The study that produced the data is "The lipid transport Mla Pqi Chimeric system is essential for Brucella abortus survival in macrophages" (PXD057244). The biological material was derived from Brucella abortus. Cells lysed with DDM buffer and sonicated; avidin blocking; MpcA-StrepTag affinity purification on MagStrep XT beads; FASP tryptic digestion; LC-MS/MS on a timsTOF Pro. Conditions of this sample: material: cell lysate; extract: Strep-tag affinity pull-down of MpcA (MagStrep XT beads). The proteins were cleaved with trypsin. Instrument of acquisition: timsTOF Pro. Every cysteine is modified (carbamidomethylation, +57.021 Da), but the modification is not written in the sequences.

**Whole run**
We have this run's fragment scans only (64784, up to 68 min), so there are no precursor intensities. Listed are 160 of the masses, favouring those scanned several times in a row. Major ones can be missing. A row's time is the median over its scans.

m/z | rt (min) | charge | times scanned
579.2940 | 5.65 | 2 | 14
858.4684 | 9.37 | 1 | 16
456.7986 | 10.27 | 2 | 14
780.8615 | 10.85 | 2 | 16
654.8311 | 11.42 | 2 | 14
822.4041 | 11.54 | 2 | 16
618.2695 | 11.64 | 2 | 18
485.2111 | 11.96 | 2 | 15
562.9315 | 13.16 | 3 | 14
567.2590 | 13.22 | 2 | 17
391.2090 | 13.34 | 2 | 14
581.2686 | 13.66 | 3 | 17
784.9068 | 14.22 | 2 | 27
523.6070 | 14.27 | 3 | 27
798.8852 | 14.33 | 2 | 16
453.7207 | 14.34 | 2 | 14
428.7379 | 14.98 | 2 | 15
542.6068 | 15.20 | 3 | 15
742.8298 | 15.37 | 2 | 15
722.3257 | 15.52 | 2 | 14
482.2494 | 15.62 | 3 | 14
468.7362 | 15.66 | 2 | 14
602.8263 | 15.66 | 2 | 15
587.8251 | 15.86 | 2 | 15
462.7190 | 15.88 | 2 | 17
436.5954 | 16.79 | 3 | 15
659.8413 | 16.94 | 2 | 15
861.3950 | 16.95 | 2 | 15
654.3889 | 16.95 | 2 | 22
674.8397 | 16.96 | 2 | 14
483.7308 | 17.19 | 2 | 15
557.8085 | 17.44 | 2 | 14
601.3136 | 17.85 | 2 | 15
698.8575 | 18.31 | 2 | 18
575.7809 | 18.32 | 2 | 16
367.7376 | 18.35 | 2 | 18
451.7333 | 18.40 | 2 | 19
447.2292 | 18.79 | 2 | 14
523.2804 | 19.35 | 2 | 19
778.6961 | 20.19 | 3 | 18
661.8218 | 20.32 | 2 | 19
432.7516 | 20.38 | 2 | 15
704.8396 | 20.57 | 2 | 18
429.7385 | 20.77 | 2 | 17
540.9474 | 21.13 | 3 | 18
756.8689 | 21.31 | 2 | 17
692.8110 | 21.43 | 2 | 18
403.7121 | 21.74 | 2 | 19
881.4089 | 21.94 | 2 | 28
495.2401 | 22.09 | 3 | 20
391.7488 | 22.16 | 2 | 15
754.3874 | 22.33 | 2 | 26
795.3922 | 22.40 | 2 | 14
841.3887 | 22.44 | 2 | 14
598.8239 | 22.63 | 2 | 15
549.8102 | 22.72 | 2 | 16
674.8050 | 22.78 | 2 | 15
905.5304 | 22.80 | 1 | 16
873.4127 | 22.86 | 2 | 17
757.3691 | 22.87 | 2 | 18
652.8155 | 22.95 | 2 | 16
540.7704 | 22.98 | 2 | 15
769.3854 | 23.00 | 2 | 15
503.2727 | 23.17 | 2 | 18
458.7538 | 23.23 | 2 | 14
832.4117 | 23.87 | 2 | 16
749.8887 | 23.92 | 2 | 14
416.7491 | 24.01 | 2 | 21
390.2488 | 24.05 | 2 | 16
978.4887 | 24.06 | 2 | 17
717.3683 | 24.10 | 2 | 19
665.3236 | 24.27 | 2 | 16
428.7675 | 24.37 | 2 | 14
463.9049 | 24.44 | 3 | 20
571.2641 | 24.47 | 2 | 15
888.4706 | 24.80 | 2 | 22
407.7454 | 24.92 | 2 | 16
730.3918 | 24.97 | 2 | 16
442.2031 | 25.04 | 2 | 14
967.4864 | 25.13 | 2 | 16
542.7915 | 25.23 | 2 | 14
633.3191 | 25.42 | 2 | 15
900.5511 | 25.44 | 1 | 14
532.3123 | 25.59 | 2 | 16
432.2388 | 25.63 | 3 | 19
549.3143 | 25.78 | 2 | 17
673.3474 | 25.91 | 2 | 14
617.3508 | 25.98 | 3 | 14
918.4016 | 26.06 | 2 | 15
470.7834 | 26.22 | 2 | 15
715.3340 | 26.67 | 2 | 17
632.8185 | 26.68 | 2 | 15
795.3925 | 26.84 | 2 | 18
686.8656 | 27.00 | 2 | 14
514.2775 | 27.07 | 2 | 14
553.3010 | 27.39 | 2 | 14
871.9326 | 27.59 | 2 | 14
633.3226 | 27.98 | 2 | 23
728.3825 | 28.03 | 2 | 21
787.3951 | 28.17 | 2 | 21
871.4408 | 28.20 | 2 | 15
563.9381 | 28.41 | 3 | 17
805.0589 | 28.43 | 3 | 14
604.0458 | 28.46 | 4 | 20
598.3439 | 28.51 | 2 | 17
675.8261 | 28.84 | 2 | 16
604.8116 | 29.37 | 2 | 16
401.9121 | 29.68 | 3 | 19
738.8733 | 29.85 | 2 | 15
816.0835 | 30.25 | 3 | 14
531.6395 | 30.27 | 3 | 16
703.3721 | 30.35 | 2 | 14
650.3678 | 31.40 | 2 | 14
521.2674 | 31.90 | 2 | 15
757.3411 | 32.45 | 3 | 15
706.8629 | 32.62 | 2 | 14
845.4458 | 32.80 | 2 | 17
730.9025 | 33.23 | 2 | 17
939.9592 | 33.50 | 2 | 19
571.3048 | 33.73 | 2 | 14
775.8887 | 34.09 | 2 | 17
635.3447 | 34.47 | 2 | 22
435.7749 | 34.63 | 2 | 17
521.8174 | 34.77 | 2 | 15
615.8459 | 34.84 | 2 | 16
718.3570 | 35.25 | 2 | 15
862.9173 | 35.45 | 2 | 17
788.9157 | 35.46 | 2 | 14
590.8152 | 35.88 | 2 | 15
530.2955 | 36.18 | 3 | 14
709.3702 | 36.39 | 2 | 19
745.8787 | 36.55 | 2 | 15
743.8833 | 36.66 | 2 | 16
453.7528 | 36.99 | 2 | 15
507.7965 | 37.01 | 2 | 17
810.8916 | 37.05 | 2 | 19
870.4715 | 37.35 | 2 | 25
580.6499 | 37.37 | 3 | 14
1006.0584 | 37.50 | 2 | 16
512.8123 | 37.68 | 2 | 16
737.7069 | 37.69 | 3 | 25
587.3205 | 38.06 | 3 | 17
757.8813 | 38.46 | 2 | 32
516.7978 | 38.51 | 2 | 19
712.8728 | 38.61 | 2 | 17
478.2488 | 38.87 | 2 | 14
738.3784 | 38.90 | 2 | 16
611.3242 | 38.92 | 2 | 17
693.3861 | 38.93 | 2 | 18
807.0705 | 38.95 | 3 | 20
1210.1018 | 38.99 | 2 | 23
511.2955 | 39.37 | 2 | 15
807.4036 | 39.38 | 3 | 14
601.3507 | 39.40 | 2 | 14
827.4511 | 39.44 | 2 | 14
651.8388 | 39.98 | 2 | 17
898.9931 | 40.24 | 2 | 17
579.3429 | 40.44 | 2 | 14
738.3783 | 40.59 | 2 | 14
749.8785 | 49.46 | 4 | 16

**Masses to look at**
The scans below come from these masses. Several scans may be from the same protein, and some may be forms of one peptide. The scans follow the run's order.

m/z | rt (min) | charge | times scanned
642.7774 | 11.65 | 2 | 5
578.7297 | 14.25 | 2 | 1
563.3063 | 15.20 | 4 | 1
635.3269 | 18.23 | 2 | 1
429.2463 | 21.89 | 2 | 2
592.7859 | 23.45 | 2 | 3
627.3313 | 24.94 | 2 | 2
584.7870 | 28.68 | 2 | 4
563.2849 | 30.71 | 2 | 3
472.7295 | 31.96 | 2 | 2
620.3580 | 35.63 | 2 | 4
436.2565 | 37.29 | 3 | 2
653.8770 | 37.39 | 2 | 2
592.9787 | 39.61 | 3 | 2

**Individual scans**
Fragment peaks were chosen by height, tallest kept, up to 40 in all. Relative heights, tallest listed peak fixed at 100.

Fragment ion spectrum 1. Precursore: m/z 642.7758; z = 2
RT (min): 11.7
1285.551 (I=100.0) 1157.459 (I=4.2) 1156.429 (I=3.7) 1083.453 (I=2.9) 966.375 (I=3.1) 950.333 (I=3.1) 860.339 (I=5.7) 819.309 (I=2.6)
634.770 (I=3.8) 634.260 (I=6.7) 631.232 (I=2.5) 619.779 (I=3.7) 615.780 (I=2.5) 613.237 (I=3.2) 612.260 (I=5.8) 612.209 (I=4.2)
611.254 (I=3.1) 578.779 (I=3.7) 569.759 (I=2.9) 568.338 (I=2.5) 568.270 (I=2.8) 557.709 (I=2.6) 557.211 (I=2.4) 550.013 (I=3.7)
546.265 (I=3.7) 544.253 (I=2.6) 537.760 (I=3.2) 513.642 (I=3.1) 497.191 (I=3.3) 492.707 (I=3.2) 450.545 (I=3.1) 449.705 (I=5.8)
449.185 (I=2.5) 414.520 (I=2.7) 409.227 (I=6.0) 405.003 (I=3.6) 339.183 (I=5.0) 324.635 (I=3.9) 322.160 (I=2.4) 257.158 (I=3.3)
Suggested sequence: KGCNMGPDSYR
Confidence in the match: probable
Peak assignments: 634.26 -> p-NH3^2; 860.34 -> b8; 324.64 -> b6^2; 1156.43 -> y10; 631.23 -> b6-NH3

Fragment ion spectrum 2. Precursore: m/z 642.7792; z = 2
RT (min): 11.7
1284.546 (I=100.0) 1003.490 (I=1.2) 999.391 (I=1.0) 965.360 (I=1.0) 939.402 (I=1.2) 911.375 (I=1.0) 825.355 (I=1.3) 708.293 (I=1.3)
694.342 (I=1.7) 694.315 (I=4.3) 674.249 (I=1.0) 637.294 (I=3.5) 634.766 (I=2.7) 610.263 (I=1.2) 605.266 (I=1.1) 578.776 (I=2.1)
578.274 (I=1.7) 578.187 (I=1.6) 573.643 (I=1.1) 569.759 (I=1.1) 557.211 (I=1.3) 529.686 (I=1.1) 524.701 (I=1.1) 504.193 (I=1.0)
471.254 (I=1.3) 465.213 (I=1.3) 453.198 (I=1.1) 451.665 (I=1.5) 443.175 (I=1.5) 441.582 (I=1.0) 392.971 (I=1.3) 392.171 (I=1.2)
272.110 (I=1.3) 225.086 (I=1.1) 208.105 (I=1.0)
Suggested sequence: KGCNMGPDSYR
Confidence in the match: probable
Peak assignments: 1284.55 -> p; 694.32 -> y6; 637.29 -> y5; 443.18 -> b4-NH3; 825.36 -> y7; 939.40 -> y8

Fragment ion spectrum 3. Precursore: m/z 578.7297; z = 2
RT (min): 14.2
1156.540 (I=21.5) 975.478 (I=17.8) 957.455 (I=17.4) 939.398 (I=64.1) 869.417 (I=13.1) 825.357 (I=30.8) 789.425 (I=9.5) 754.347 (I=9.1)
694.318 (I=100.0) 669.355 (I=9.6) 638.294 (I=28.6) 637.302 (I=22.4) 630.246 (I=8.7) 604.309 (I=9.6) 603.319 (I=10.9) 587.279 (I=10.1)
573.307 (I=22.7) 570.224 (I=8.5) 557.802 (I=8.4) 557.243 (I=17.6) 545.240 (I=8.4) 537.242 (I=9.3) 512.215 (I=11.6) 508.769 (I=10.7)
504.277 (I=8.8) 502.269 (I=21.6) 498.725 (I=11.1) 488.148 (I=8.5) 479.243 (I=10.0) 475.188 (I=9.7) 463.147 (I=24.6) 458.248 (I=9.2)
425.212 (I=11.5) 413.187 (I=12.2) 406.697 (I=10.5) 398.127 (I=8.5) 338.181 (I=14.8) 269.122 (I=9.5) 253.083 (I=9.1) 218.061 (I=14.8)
Relative to scan 2, the neutral mass is about 128.10 Da lighter. The peaks in common include that scan's y5, y6, y7 and y8.
Suggested sequence: GCNMGPDSYR
Confidence in the match: confident
Peak assignments: 694.32 -> y6; 939.40 -> y8; 825.36 -> y7; 463.15 -> b4; 637.30 -> y5; 218.06 -> b2; 338.18 -> y2; 413.19 -> y7^2; 425.21 -> y3; 570.22 -> p-NH3^2

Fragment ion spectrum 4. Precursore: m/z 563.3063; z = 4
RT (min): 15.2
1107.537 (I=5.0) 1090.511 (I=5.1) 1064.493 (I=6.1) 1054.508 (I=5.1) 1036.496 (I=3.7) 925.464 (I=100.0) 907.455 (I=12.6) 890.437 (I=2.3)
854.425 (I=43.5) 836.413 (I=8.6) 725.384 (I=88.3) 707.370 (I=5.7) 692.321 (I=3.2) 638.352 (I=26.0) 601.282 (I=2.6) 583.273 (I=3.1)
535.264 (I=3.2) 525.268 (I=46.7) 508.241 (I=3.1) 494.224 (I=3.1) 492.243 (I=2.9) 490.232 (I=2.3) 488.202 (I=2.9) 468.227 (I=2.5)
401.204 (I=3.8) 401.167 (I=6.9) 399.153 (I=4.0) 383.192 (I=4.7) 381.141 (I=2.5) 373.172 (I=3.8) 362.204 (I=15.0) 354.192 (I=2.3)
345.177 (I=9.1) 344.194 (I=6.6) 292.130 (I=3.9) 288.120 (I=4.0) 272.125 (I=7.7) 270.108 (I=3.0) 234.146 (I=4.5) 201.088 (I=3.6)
Suggested sequence: unknown
A peptide near this m/z would explain some peaks: AEAESLYQSK, charge 2, m/z 563.27; its peaks: 201.09 -> b2; 234.15 -> y2; 272.13 -> b3; 362.20 -> y3; 401.17 -> b4; 488.20 -> b5; 525.27 -> y4; 601.28 -> b6; 638.35 -> y5; 725.38 -> y6; 854.43 -> y7; 925.46 -> y8; 1054.51 -> y9

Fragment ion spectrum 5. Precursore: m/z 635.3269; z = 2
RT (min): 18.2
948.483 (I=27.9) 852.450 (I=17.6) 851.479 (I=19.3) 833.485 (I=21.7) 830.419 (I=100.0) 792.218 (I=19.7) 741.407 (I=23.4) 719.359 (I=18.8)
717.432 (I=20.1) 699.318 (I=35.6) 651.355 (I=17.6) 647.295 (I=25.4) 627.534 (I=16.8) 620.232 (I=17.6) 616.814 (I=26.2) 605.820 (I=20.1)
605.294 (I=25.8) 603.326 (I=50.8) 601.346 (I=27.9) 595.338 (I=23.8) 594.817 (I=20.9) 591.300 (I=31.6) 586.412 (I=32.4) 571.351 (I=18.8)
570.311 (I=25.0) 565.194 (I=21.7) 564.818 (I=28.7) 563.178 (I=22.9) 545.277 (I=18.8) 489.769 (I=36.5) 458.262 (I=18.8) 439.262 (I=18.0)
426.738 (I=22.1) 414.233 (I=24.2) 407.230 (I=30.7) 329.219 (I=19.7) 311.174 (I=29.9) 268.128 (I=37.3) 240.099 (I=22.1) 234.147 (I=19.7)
Suggested sequence: KTEVIVYDM(ox)R
Confidence in the match: probable
Peak assignments: 603.33 -> p-CH4SO^2; 699.32 -> y5; 833.49 -> b7; 458.26 -> b4; 571.35 -> b5

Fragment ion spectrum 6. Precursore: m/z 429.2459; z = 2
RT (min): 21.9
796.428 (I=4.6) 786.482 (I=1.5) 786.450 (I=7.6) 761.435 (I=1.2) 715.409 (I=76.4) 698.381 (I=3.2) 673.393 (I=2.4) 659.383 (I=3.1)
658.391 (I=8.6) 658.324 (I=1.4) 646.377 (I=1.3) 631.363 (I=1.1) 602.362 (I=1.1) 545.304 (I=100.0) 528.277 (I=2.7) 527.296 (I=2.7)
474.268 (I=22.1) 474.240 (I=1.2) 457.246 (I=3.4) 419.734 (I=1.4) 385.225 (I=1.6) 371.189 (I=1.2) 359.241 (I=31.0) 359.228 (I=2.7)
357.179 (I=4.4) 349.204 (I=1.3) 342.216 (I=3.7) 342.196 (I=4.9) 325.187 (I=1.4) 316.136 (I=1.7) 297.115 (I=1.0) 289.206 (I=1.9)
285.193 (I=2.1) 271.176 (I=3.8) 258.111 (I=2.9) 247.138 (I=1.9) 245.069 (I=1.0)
Suggested sequence: AAGIADAIR
Confidence in the match: confident
Peak assignments: 545.30 -> y5; 715.41 -> y7; 359.24 -> y3; 474.27 -> y4; 658.39 -> y6; 786.45 -> y8; 357.18 -> GIAD internal; 271.18 -> y2-NH3; 342.22 -> y3-NH3; 457.25 -> y4-NH3; 698.38 -> y7-NH3; 258.11 -> ADA internal; 528.28 -> y5-NH3; 527.30 -> y5-H2O; 349.20 -> y7-H2O^2

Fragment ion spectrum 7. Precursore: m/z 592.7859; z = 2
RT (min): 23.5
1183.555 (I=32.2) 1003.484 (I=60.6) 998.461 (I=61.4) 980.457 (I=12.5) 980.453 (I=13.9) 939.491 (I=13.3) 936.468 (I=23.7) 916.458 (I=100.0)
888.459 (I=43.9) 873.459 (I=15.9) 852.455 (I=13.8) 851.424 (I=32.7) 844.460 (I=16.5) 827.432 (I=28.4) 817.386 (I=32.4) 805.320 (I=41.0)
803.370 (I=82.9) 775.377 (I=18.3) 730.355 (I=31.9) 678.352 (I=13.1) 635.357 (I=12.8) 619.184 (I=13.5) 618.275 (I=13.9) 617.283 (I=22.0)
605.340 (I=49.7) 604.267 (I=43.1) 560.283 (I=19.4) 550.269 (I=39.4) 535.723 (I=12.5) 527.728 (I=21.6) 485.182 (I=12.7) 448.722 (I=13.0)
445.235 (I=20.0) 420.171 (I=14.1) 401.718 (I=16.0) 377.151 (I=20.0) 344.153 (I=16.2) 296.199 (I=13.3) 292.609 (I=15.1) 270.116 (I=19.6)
Suggested sequence: SVM(ox)DRPTISY
Confidence in the match: confident
Peak assignments: 916.46 -> b8; 803.37 -> b7; 998.46 -> y8; 1003.48 -> b9; 888.46 -> a8; 851.42 -> y7; 775.38 -> a7; 980.45 -> y8-H2O; 852.46 -> b8-CH4SO; 939.49 -> b9-CH4SO

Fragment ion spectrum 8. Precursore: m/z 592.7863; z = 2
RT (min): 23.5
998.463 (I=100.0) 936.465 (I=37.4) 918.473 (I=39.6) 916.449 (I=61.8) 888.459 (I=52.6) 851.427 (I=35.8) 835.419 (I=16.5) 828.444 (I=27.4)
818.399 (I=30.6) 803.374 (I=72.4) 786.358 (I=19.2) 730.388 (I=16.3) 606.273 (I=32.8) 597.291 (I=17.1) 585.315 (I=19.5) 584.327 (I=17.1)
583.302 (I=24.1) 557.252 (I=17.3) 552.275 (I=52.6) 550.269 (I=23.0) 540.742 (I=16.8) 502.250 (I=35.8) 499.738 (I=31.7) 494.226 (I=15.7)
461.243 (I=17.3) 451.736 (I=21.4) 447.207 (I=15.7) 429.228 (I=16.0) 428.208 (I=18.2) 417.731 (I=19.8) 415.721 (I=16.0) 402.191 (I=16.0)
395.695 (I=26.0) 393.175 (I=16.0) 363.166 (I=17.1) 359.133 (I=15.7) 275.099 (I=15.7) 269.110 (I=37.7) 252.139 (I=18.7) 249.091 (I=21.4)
Same precursor as scan 7 and at about the same time. Recurring here: that scan's b7, b8, y7 and y8.
Suggested sequence: SVM(ox)DRPTISY
Confidence in the match: confident
Peak assignments: 998.46 -> y8; 803.37 -> b7; 916.45 -> b8; 888.46 -> a8; 269.11 -> y2; 502.25 -> b9^2; 851.43 -> y7; 499.74 -> y8^2; 786.36 -> b7-NH3; 402.19 -> b7^2

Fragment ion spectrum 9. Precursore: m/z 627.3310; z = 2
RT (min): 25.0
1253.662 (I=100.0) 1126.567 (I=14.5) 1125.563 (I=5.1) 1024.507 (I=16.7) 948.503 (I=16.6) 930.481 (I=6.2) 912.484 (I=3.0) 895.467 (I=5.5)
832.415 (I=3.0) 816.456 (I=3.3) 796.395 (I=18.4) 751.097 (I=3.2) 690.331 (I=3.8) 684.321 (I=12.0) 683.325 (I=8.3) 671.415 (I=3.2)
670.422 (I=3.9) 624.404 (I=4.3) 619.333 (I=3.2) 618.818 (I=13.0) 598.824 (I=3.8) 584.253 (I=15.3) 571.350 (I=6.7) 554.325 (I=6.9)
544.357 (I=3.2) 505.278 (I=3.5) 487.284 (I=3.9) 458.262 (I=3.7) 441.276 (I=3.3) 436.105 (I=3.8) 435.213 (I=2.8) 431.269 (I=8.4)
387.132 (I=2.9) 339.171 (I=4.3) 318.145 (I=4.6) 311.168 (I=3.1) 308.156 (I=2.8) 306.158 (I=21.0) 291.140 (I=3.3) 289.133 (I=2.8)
Against scan 5, this peptide measures about 15.99 Da lighter. Shared peaks include that scan's b4 and b5. Moved by the same mass: scan 5's y5 to 683.33.
Suggested sequence: KTEVIVYDMR
Confidence in the match: confident
Peak assignments: 1253.66 -> p; 306.16 -> y2; 796.40 -> y6; 1024.51 -> y8; 948.50 -> b8; 584.25 -> y4; 618.82 -> p-NH3^2; 683.33 -> y5; 554.33 -> b5-NH3; 571.35 -> b5; 930.48 -> b8-H2O; 895.47 -> y7; 1125.56 -> y9; 670.42 -> b6; 458.26 -> b4; 816.46 -> b7-NH3; 289.13 -> y2-NH3

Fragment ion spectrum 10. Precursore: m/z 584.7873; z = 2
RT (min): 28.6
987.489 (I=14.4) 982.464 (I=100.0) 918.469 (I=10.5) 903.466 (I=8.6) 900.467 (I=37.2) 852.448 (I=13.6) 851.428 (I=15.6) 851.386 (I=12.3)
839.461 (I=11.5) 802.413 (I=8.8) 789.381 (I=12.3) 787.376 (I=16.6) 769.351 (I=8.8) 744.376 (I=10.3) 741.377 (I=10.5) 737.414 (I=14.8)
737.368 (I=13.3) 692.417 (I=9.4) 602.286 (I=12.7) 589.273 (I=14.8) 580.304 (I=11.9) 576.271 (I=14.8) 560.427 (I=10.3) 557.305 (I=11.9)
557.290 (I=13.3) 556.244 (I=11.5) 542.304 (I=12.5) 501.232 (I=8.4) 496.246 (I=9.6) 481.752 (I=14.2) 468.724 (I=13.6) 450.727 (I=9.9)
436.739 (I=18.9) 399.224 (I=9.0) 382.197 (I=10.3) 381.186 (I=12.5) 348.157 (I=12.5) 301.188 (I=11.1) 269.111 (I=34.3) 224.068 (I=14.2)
Relative to scan 7, the neutral mass is about 16.00 Da lighter. Recurring here: that scan's y7. Shifted by that mass: scan 7's b7 to 787.38, b8 to 900.47, b9 to 987.49, y8 to 982.46.
Suggested sequence: SVMDRPTISY
Confidence in the match: confident
Peak assignments: 982.46 -> y8; 900.47 -> b8; 269.11 -> y2; 787.38 -> b7; 851.43 -> y7; 576.27 -> p-NH3^2; 589.27 -> b5; 987.49 -> b9; 580.30 -> y5; 382.20 -> y3; 450.73 -> b8^2; 399.22 -> PTIS internal; 769.35 -> b7-H2O

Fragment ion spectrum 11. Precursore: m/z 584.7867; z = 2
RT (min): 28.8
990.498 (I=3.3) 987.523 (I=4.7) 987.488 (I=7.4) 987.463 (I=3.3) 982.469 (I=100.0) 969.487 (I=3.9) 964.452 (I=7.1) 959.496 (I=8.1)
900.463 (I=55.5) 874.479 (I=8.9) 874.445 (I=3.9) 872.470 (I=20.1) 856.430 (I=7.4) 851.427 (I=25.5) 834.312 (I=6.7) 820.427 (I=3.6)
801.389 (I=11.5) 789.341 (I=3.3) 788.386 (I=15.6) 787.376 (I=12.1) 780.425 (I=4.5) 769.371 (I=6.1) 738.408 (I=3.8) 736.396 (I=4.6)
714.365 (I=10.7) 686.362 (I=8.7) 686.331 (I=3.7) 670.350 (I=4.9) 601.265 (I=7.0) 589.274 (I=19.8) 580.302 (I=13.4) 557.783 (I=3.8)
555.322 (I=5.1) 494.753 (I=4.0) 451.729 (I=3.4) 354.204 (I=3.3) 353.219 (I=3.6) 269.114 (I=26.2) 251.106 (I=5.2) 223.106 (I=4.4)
Same precursor as scan 10 and at about the same time. Shared peaks include scan 10's b5, b7, b8, b9, y2, y5, y7 and y8.
Suggested sequence: SVMDRPTISY
Confidence in the match: confident
Peak assignments: 982.47 -> y8; 900.46 -> b8; 269.11 -> y2; 851.43 -> y7; 872.47 -> a8; 589.27 -> b5; 580.30 -> y5; 787.38 -> b7; 959.50 -> a9; 987.49 -> b9; 964.45 -> y8-H2O; 769.37 -> b7-H2O; 251.11 -> y2-H2O; 736.40 -> y6; 969.49 -> b9-H2O; 686.33 -> b6

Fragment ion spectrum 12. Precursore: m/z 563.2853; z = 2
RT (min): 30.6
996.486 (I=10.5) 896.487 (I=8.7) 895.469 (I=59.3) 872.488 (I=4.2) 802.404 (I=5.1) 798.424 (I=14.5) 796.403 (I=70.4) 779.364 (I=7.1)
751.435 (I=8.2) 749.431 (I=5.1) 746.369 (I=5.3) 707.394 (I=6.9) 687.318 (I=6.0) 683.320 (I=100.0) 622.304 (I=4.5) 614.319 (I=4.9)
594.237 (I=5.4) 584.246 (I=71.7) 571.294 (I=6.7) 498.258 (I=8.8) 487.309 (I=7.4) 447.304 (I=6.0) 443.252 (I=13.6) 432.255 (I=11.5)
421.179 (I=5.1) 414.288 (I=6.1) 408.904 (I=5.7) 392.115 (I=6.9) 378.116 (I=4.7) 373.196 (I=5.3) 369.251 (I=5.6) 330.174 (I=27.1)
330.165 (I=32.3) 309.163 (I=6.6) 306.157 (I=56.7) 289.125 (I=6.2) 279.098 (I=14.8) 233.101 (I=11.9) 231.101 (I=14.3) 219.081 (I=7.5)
Against scan 9, the neutral mass is about 128.09 Da lighter. The peaks in common include scan 9's y2, y4, y5, y6 and y7. Moved by the same mass: that scan's b4 to 330.17 (b3 here), b5 to 443.25 (b4 here).
Suggested sequence: TEVIVYDMR
Confidence in the match: confident
Peak assignments: 683.32 -> y5; 584.25 -> y4; 796.40 -> y6; 895.47 -> y7; 306.16 -> y2; 330.17 -> b3; 279.10 -> YD internal; 231.10 -> b2; 443.25 -> b4; 779.36 -> y6-NH3; 421.18 -> y3; 802.40 -> b7-H2O

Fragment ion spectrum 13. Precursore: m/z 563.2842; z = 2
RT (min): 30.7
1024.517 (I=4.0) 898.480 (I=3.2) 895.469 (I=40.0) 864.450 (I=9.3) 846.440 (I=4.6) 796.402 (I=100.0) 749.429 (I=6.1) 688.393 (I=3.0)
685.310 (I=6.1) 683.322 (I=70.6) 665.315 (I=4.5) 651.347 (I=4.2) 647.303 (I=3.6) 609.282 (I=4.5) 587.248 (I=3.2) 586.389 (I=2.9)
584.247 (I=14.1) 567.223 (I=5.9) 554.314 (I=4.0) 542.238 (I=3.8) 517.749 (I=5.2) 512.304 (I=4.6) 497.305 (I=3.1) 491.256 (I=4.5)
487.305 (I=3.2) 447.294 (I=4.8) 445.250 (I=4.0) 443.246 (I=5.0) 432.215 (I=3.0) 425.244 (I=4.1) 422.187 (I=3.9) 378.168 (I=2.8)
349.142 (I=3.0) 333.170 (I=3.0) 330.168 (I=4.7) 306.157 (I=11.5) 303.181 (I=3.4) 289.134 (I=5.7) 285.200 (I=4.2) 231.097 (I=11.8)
Same precursor as scan 12 and at about the same time. The peaks in common include scan 12's b2, b3, b4, y2, y4, y5, y6 and y7.
Suggested sequence: TEVIVYDMR
Confidence in the match: confident
Peak assignments: 796.40 -> y6; 683.32 -> y5; 895.47 -> y7; 584.25 -> y4; 231.10 -> b2; 306.16 -> y2; 567.22 -> y4-NH3; 289.13 -> y2-NH3; 443.25 -> b4; 330.17 -> b3; 665.32 -> y5-H2O; 425.24 -> b4-H2O; 1024.52 -> y8; 378.17 -> VYD internal

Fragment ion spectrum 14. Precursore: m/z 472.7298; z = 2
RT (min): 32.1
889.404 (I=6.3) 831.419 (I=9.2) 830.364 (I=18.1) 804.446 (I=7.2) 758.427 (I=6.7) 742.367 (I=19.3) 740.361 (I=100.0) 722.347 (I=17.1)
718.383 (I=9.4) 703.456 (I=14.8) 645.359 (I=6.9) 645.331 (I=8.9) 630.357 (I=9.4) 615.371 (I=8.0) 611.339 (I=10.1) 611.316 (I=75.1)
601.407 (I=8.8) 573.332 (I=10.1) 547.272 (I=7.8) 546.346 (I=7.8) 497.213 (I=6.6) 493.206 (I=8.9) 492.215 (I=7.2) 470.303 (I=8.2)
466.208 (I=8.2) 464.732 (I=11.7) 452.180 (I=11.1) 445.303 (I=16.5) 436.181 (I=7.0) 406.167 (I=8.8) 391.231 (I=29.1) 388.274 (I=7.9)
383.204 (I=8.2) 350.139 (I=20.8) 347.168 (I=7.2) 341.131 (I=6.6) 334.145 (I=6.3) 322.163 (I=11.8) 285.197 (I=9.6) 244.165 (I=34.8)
Suggested sequence: GFEGYFPK
Confidence in the match: confident
Peak assignments: 740.36 -> y6; 611.32 -> y5; 244.17 -> y2; 391.23 -> y3; 722.35 -> y6-H2O; 334.15 -> b3

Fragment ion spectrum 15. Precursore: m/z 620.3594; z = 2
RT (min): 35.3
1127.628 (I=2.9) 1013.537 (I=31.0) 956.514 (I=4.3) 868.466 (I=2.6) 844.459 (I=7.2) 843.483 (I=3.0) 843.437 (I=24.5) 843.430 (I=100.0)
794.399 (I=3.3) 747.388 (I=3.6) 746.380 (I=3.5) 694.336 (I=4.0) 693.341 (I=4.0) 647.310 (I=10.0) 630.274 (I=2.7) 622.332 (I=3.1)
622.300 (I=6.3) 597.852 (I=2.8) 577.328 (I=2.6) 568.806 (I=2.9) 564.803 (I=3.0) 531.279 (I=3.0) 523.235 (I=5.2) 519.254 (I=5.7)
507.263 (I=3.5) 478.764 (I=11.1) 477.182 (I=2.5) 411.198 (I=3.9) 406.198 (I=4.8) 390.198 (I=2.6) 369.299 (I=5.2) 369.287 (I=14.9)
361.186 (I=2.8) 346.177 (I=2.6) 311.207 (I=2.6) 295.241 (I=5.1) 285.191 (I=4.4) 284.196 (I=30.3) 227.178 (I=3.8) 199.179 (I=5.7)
Suggested sequence: ILGLPVQEGTGR
Confidence in the match: confident
Peak assignments: 843.43 -> y8; 1013.54 -> y10; 284.20 -> b3; 478.76 -> y9^2; 647.31 -> y6; 199.18 -> a2; 519.25 -> y5; 956.51 -> y9; 227.18 -> b2; 746.38 -> y7

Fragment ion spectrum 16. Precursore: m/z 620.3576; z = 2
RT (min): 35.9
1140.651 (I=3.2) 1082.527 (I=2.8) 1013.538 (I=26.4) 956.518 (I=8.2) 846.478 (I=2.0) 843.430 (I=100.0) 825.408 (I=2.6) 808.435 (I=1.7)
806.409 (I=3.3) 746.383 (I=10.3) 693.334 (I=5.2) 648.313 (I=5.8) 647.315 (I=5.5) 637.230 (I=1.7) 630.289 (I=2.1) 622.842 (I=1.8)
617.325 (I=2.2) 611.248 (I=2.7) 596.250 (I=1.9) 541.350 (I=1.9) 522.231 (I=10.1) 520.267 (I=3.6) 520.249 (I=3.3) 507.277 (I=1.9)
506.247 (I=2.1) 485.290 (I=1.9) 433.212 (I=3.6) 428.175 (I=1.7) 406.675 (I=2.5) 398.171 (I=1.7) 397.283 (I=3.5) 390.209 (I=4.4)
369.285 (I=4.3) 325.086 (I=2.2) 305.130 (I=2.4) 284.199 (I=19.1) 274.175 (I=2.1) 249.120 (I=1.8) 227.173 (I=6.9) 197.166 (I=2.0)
Same precursor as scan 15. Recurring here: that scan's b2, b3, y6, y7, y8, y9 and y10.
Suggested sequence: ILGLPVQEGTGR
Confidence in the match: confident
Peak assignments: 843.43 -> y8; 1013.54 -> y10; 284.20 -> b3; 746.38 -> y7; 956.52 -> y9; 227.17 -> b2; 647.32 -> y6; 390.21 -> y4; 369.29 -> a4; 397.28 -> b4; 630.29 -> y6-NH3; 507.28 -> y10^2

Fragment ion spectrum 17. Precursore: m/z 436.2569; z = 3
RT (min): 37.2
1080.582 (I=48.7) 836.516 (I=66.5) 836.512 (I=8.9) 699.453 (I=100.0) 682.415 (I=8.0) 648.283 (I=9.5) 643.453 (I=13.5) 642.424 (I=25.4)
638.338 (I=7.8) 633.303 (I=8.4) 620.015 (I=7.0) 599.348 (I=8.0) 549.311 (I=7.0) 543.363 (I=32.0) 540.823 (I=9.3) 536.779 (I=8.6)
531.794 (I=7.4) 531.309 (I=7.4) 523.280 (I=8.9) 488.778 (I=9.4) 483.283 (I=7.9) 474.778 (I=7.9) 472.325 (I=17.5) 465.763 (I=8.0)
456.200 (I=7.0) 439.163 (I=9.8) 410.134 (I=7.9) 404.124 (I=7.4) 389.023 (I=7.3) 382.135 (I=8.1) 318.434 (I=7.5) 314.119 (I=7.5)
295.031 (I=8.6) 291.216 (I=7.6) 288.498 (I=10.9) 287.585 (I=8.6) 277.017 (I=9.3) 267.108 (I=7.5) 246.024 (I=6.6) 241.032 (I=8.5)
Suggested sequence: LIDEHGVAALLR
Confidence in the match: confident
Peak assignments: 699.45 -> y7; 1080.58 -> y10; 543.36 -> y5; 642.42 -> y6; 472.33 -> y4; 836.51 -> y8; 382.14 -> DEH internal; 483.28 -> y9^2; 267.11 -> EH internal; 531.79 -> y10-H2O^2

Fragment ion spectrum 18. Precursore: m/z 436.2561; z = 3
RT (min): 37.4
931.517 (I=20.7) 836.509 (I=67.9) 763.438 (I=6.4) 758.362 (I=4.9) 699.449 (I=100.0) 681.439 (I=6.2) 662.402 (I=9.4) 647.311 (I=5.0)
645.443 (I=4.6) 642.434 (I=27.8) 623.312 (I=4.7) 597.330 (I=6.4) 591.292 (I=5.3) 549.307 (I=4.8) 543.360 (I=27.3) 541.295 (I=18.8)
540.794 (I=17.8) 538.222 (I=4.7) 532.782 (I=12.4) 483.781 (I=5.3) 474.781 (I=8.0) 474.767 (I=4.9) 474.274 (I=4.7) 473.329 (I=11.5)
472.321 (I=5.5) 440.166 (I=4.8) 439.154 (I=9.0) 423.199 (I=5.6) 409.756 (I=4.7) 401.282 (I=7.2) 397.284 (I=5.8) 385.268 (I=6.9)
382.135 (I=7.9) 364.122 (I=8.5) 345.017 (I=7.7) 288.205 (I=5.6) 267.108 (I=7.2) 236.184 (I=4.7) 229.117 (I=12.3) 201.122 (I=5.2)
Same precursor as scan 17 and at about the same time. The peaks in common include that scan's y4, y5, y6, y7 and y8.
Suggested sequence: LIDEHGVAALLR
Confidence in the match: confident
Peak assignments: 699.45 -> y7; 836.51 -> y8; 642.43 -> y6; 543.36 -> y5; 541.30 -> y10^2 isotope; 540.79 -> y10^2; 229.12 -> ID internal; 439.15 -> DEHG internal; 364.12 -> DEH-H2O internal; 382.14 -> DEH internal; 267.11 -> EH internal; 401.28 -> y3; 597.33 -> y11^2; 423.20 -> EHGV internal; 288.21 -> y2; 472.32 -> y4; 201.12 -> ID-CO internal; 647.31 -> b6-H2O; 474.77 -> y9-NH3^2; 474.27 -> y9-H2O^2

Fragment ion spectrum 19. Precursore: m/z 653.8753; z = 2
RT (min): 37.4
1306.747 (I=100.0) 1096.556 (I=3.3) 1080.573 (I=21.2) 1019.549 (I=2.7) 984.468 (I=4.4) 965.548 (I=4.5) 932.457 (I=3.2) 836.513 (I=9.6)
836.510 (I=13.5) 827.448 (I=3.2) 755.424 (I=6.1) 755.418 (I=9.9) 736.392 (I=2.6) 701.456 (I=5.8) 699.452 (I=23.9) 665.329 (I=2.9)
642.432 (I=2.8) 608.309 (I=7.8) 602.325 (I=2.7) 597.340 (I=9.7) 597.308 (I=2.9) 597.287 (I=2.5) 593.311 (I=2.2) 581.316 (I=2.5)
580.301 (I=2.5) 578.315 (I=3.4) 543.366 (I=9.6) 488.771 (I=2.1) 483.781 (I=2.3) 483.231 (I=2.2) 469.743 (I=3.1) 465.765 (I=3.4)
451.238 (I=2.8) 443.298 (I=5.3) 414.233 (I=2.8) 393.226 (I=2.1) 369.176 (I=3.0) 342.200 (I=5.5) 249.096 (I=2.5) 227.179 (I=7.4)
Same neutral mass as scan 18, in a different charge state and at about the same time. Shared peaks include scan 18's y5, y6, y7, y8 and y11^2.
Suggested sequence: LIDEHGVAALLR
Confidence in the match: confident
Peak assignments: 1306.75 -> p; 699.45 -> y7; 1080.57 -> y10; 836.51 -> y8; 597.34 -> y11^2; 543.37 -> y5; 608.31 -> b5; 227.18 -> b2; 342.20 -> b3; 965.55 -> y9; 665.33 -> b6; 642.43 -> y6; 1019.55 -> b10

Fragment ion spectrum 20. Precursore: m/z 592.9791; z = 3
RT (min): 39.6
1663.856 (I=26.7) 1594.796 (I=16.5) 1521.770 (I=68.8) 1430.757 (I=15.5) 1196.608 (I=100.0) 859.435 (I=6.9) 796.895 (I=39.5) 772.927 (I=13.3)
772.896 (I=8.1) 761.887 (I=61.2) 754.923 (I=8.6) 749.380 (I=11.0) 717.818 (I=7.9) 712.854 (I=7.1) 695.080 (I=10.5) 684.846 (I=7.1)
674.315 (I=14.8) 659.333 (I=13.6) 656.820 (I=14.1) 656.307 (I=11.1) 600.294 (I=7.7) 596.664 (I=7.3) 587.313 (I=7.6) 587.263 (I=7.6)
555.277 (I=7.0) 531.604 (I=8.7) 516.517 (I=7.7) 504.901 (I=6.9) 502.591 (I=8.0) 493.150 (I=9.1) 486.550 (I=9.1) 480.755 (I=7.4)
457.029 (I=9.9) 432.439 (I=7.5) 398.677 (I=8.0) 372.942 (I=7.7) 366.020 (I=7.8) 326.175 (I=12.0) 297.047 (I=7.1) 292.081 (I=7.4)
Suggested sequence: LAAPIDPHNVCMLGIR
Confidence in the match: probable
Peak assignments: 1196.61 -> y10; 1521.77 -> y13; 796.90 -> y14^2; 1663.86 -> y15; 656.31 -> y11^2; 749.38 -> y6; 531.60 -> y14^3; 587.31 -> p-NH3^3; 292.08 -> CM internal; 712.85 -> y12^2

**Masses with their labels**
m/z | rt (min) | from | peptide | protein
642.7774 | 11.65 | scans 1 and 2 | KGCNMGPDSYR | arcB
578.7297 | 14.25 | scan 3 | GCNMGPDSYR | arcB
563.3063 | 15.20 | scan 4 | unknown | -
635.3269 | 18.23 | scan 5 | KTEVIVYDM(ox)R | arcB
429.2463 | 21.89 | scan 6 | AAGIADAIR | arcB
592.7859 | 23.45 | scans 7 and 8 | SVM(ox)DRPTISY | arcB
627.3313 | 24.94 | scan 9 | KTEVIVYDMR | arcB
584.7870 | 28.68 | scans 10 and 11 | SVMDRPTISY | arcB
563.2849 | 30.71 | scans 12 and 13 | TEVIVYDMR | arcB
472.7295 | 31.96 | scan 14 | GFEGYFPK | arcB
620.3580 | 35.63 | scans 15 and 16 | ILGLPVQEGTGR | arcB
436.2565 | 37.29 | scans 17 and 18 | LIDEHGVAALLR | arcB
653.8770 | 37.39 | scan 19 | LIDEHGVAALLR | arcB
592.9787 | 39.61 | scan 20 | LAAPIDPHNVCMLGIR | arcB

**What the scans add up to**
- Scans 1, 2, 3, 5, 6, 7, 8, 9, 10, 11, 12, 13, 14, 15, 16, 17, 18, 19 and 20: 10 peptides of Arginase (arcB, P0A2Y1). These scans cover residues 5-36, 152-175, 187-208 and 297-306 of its 306 residues.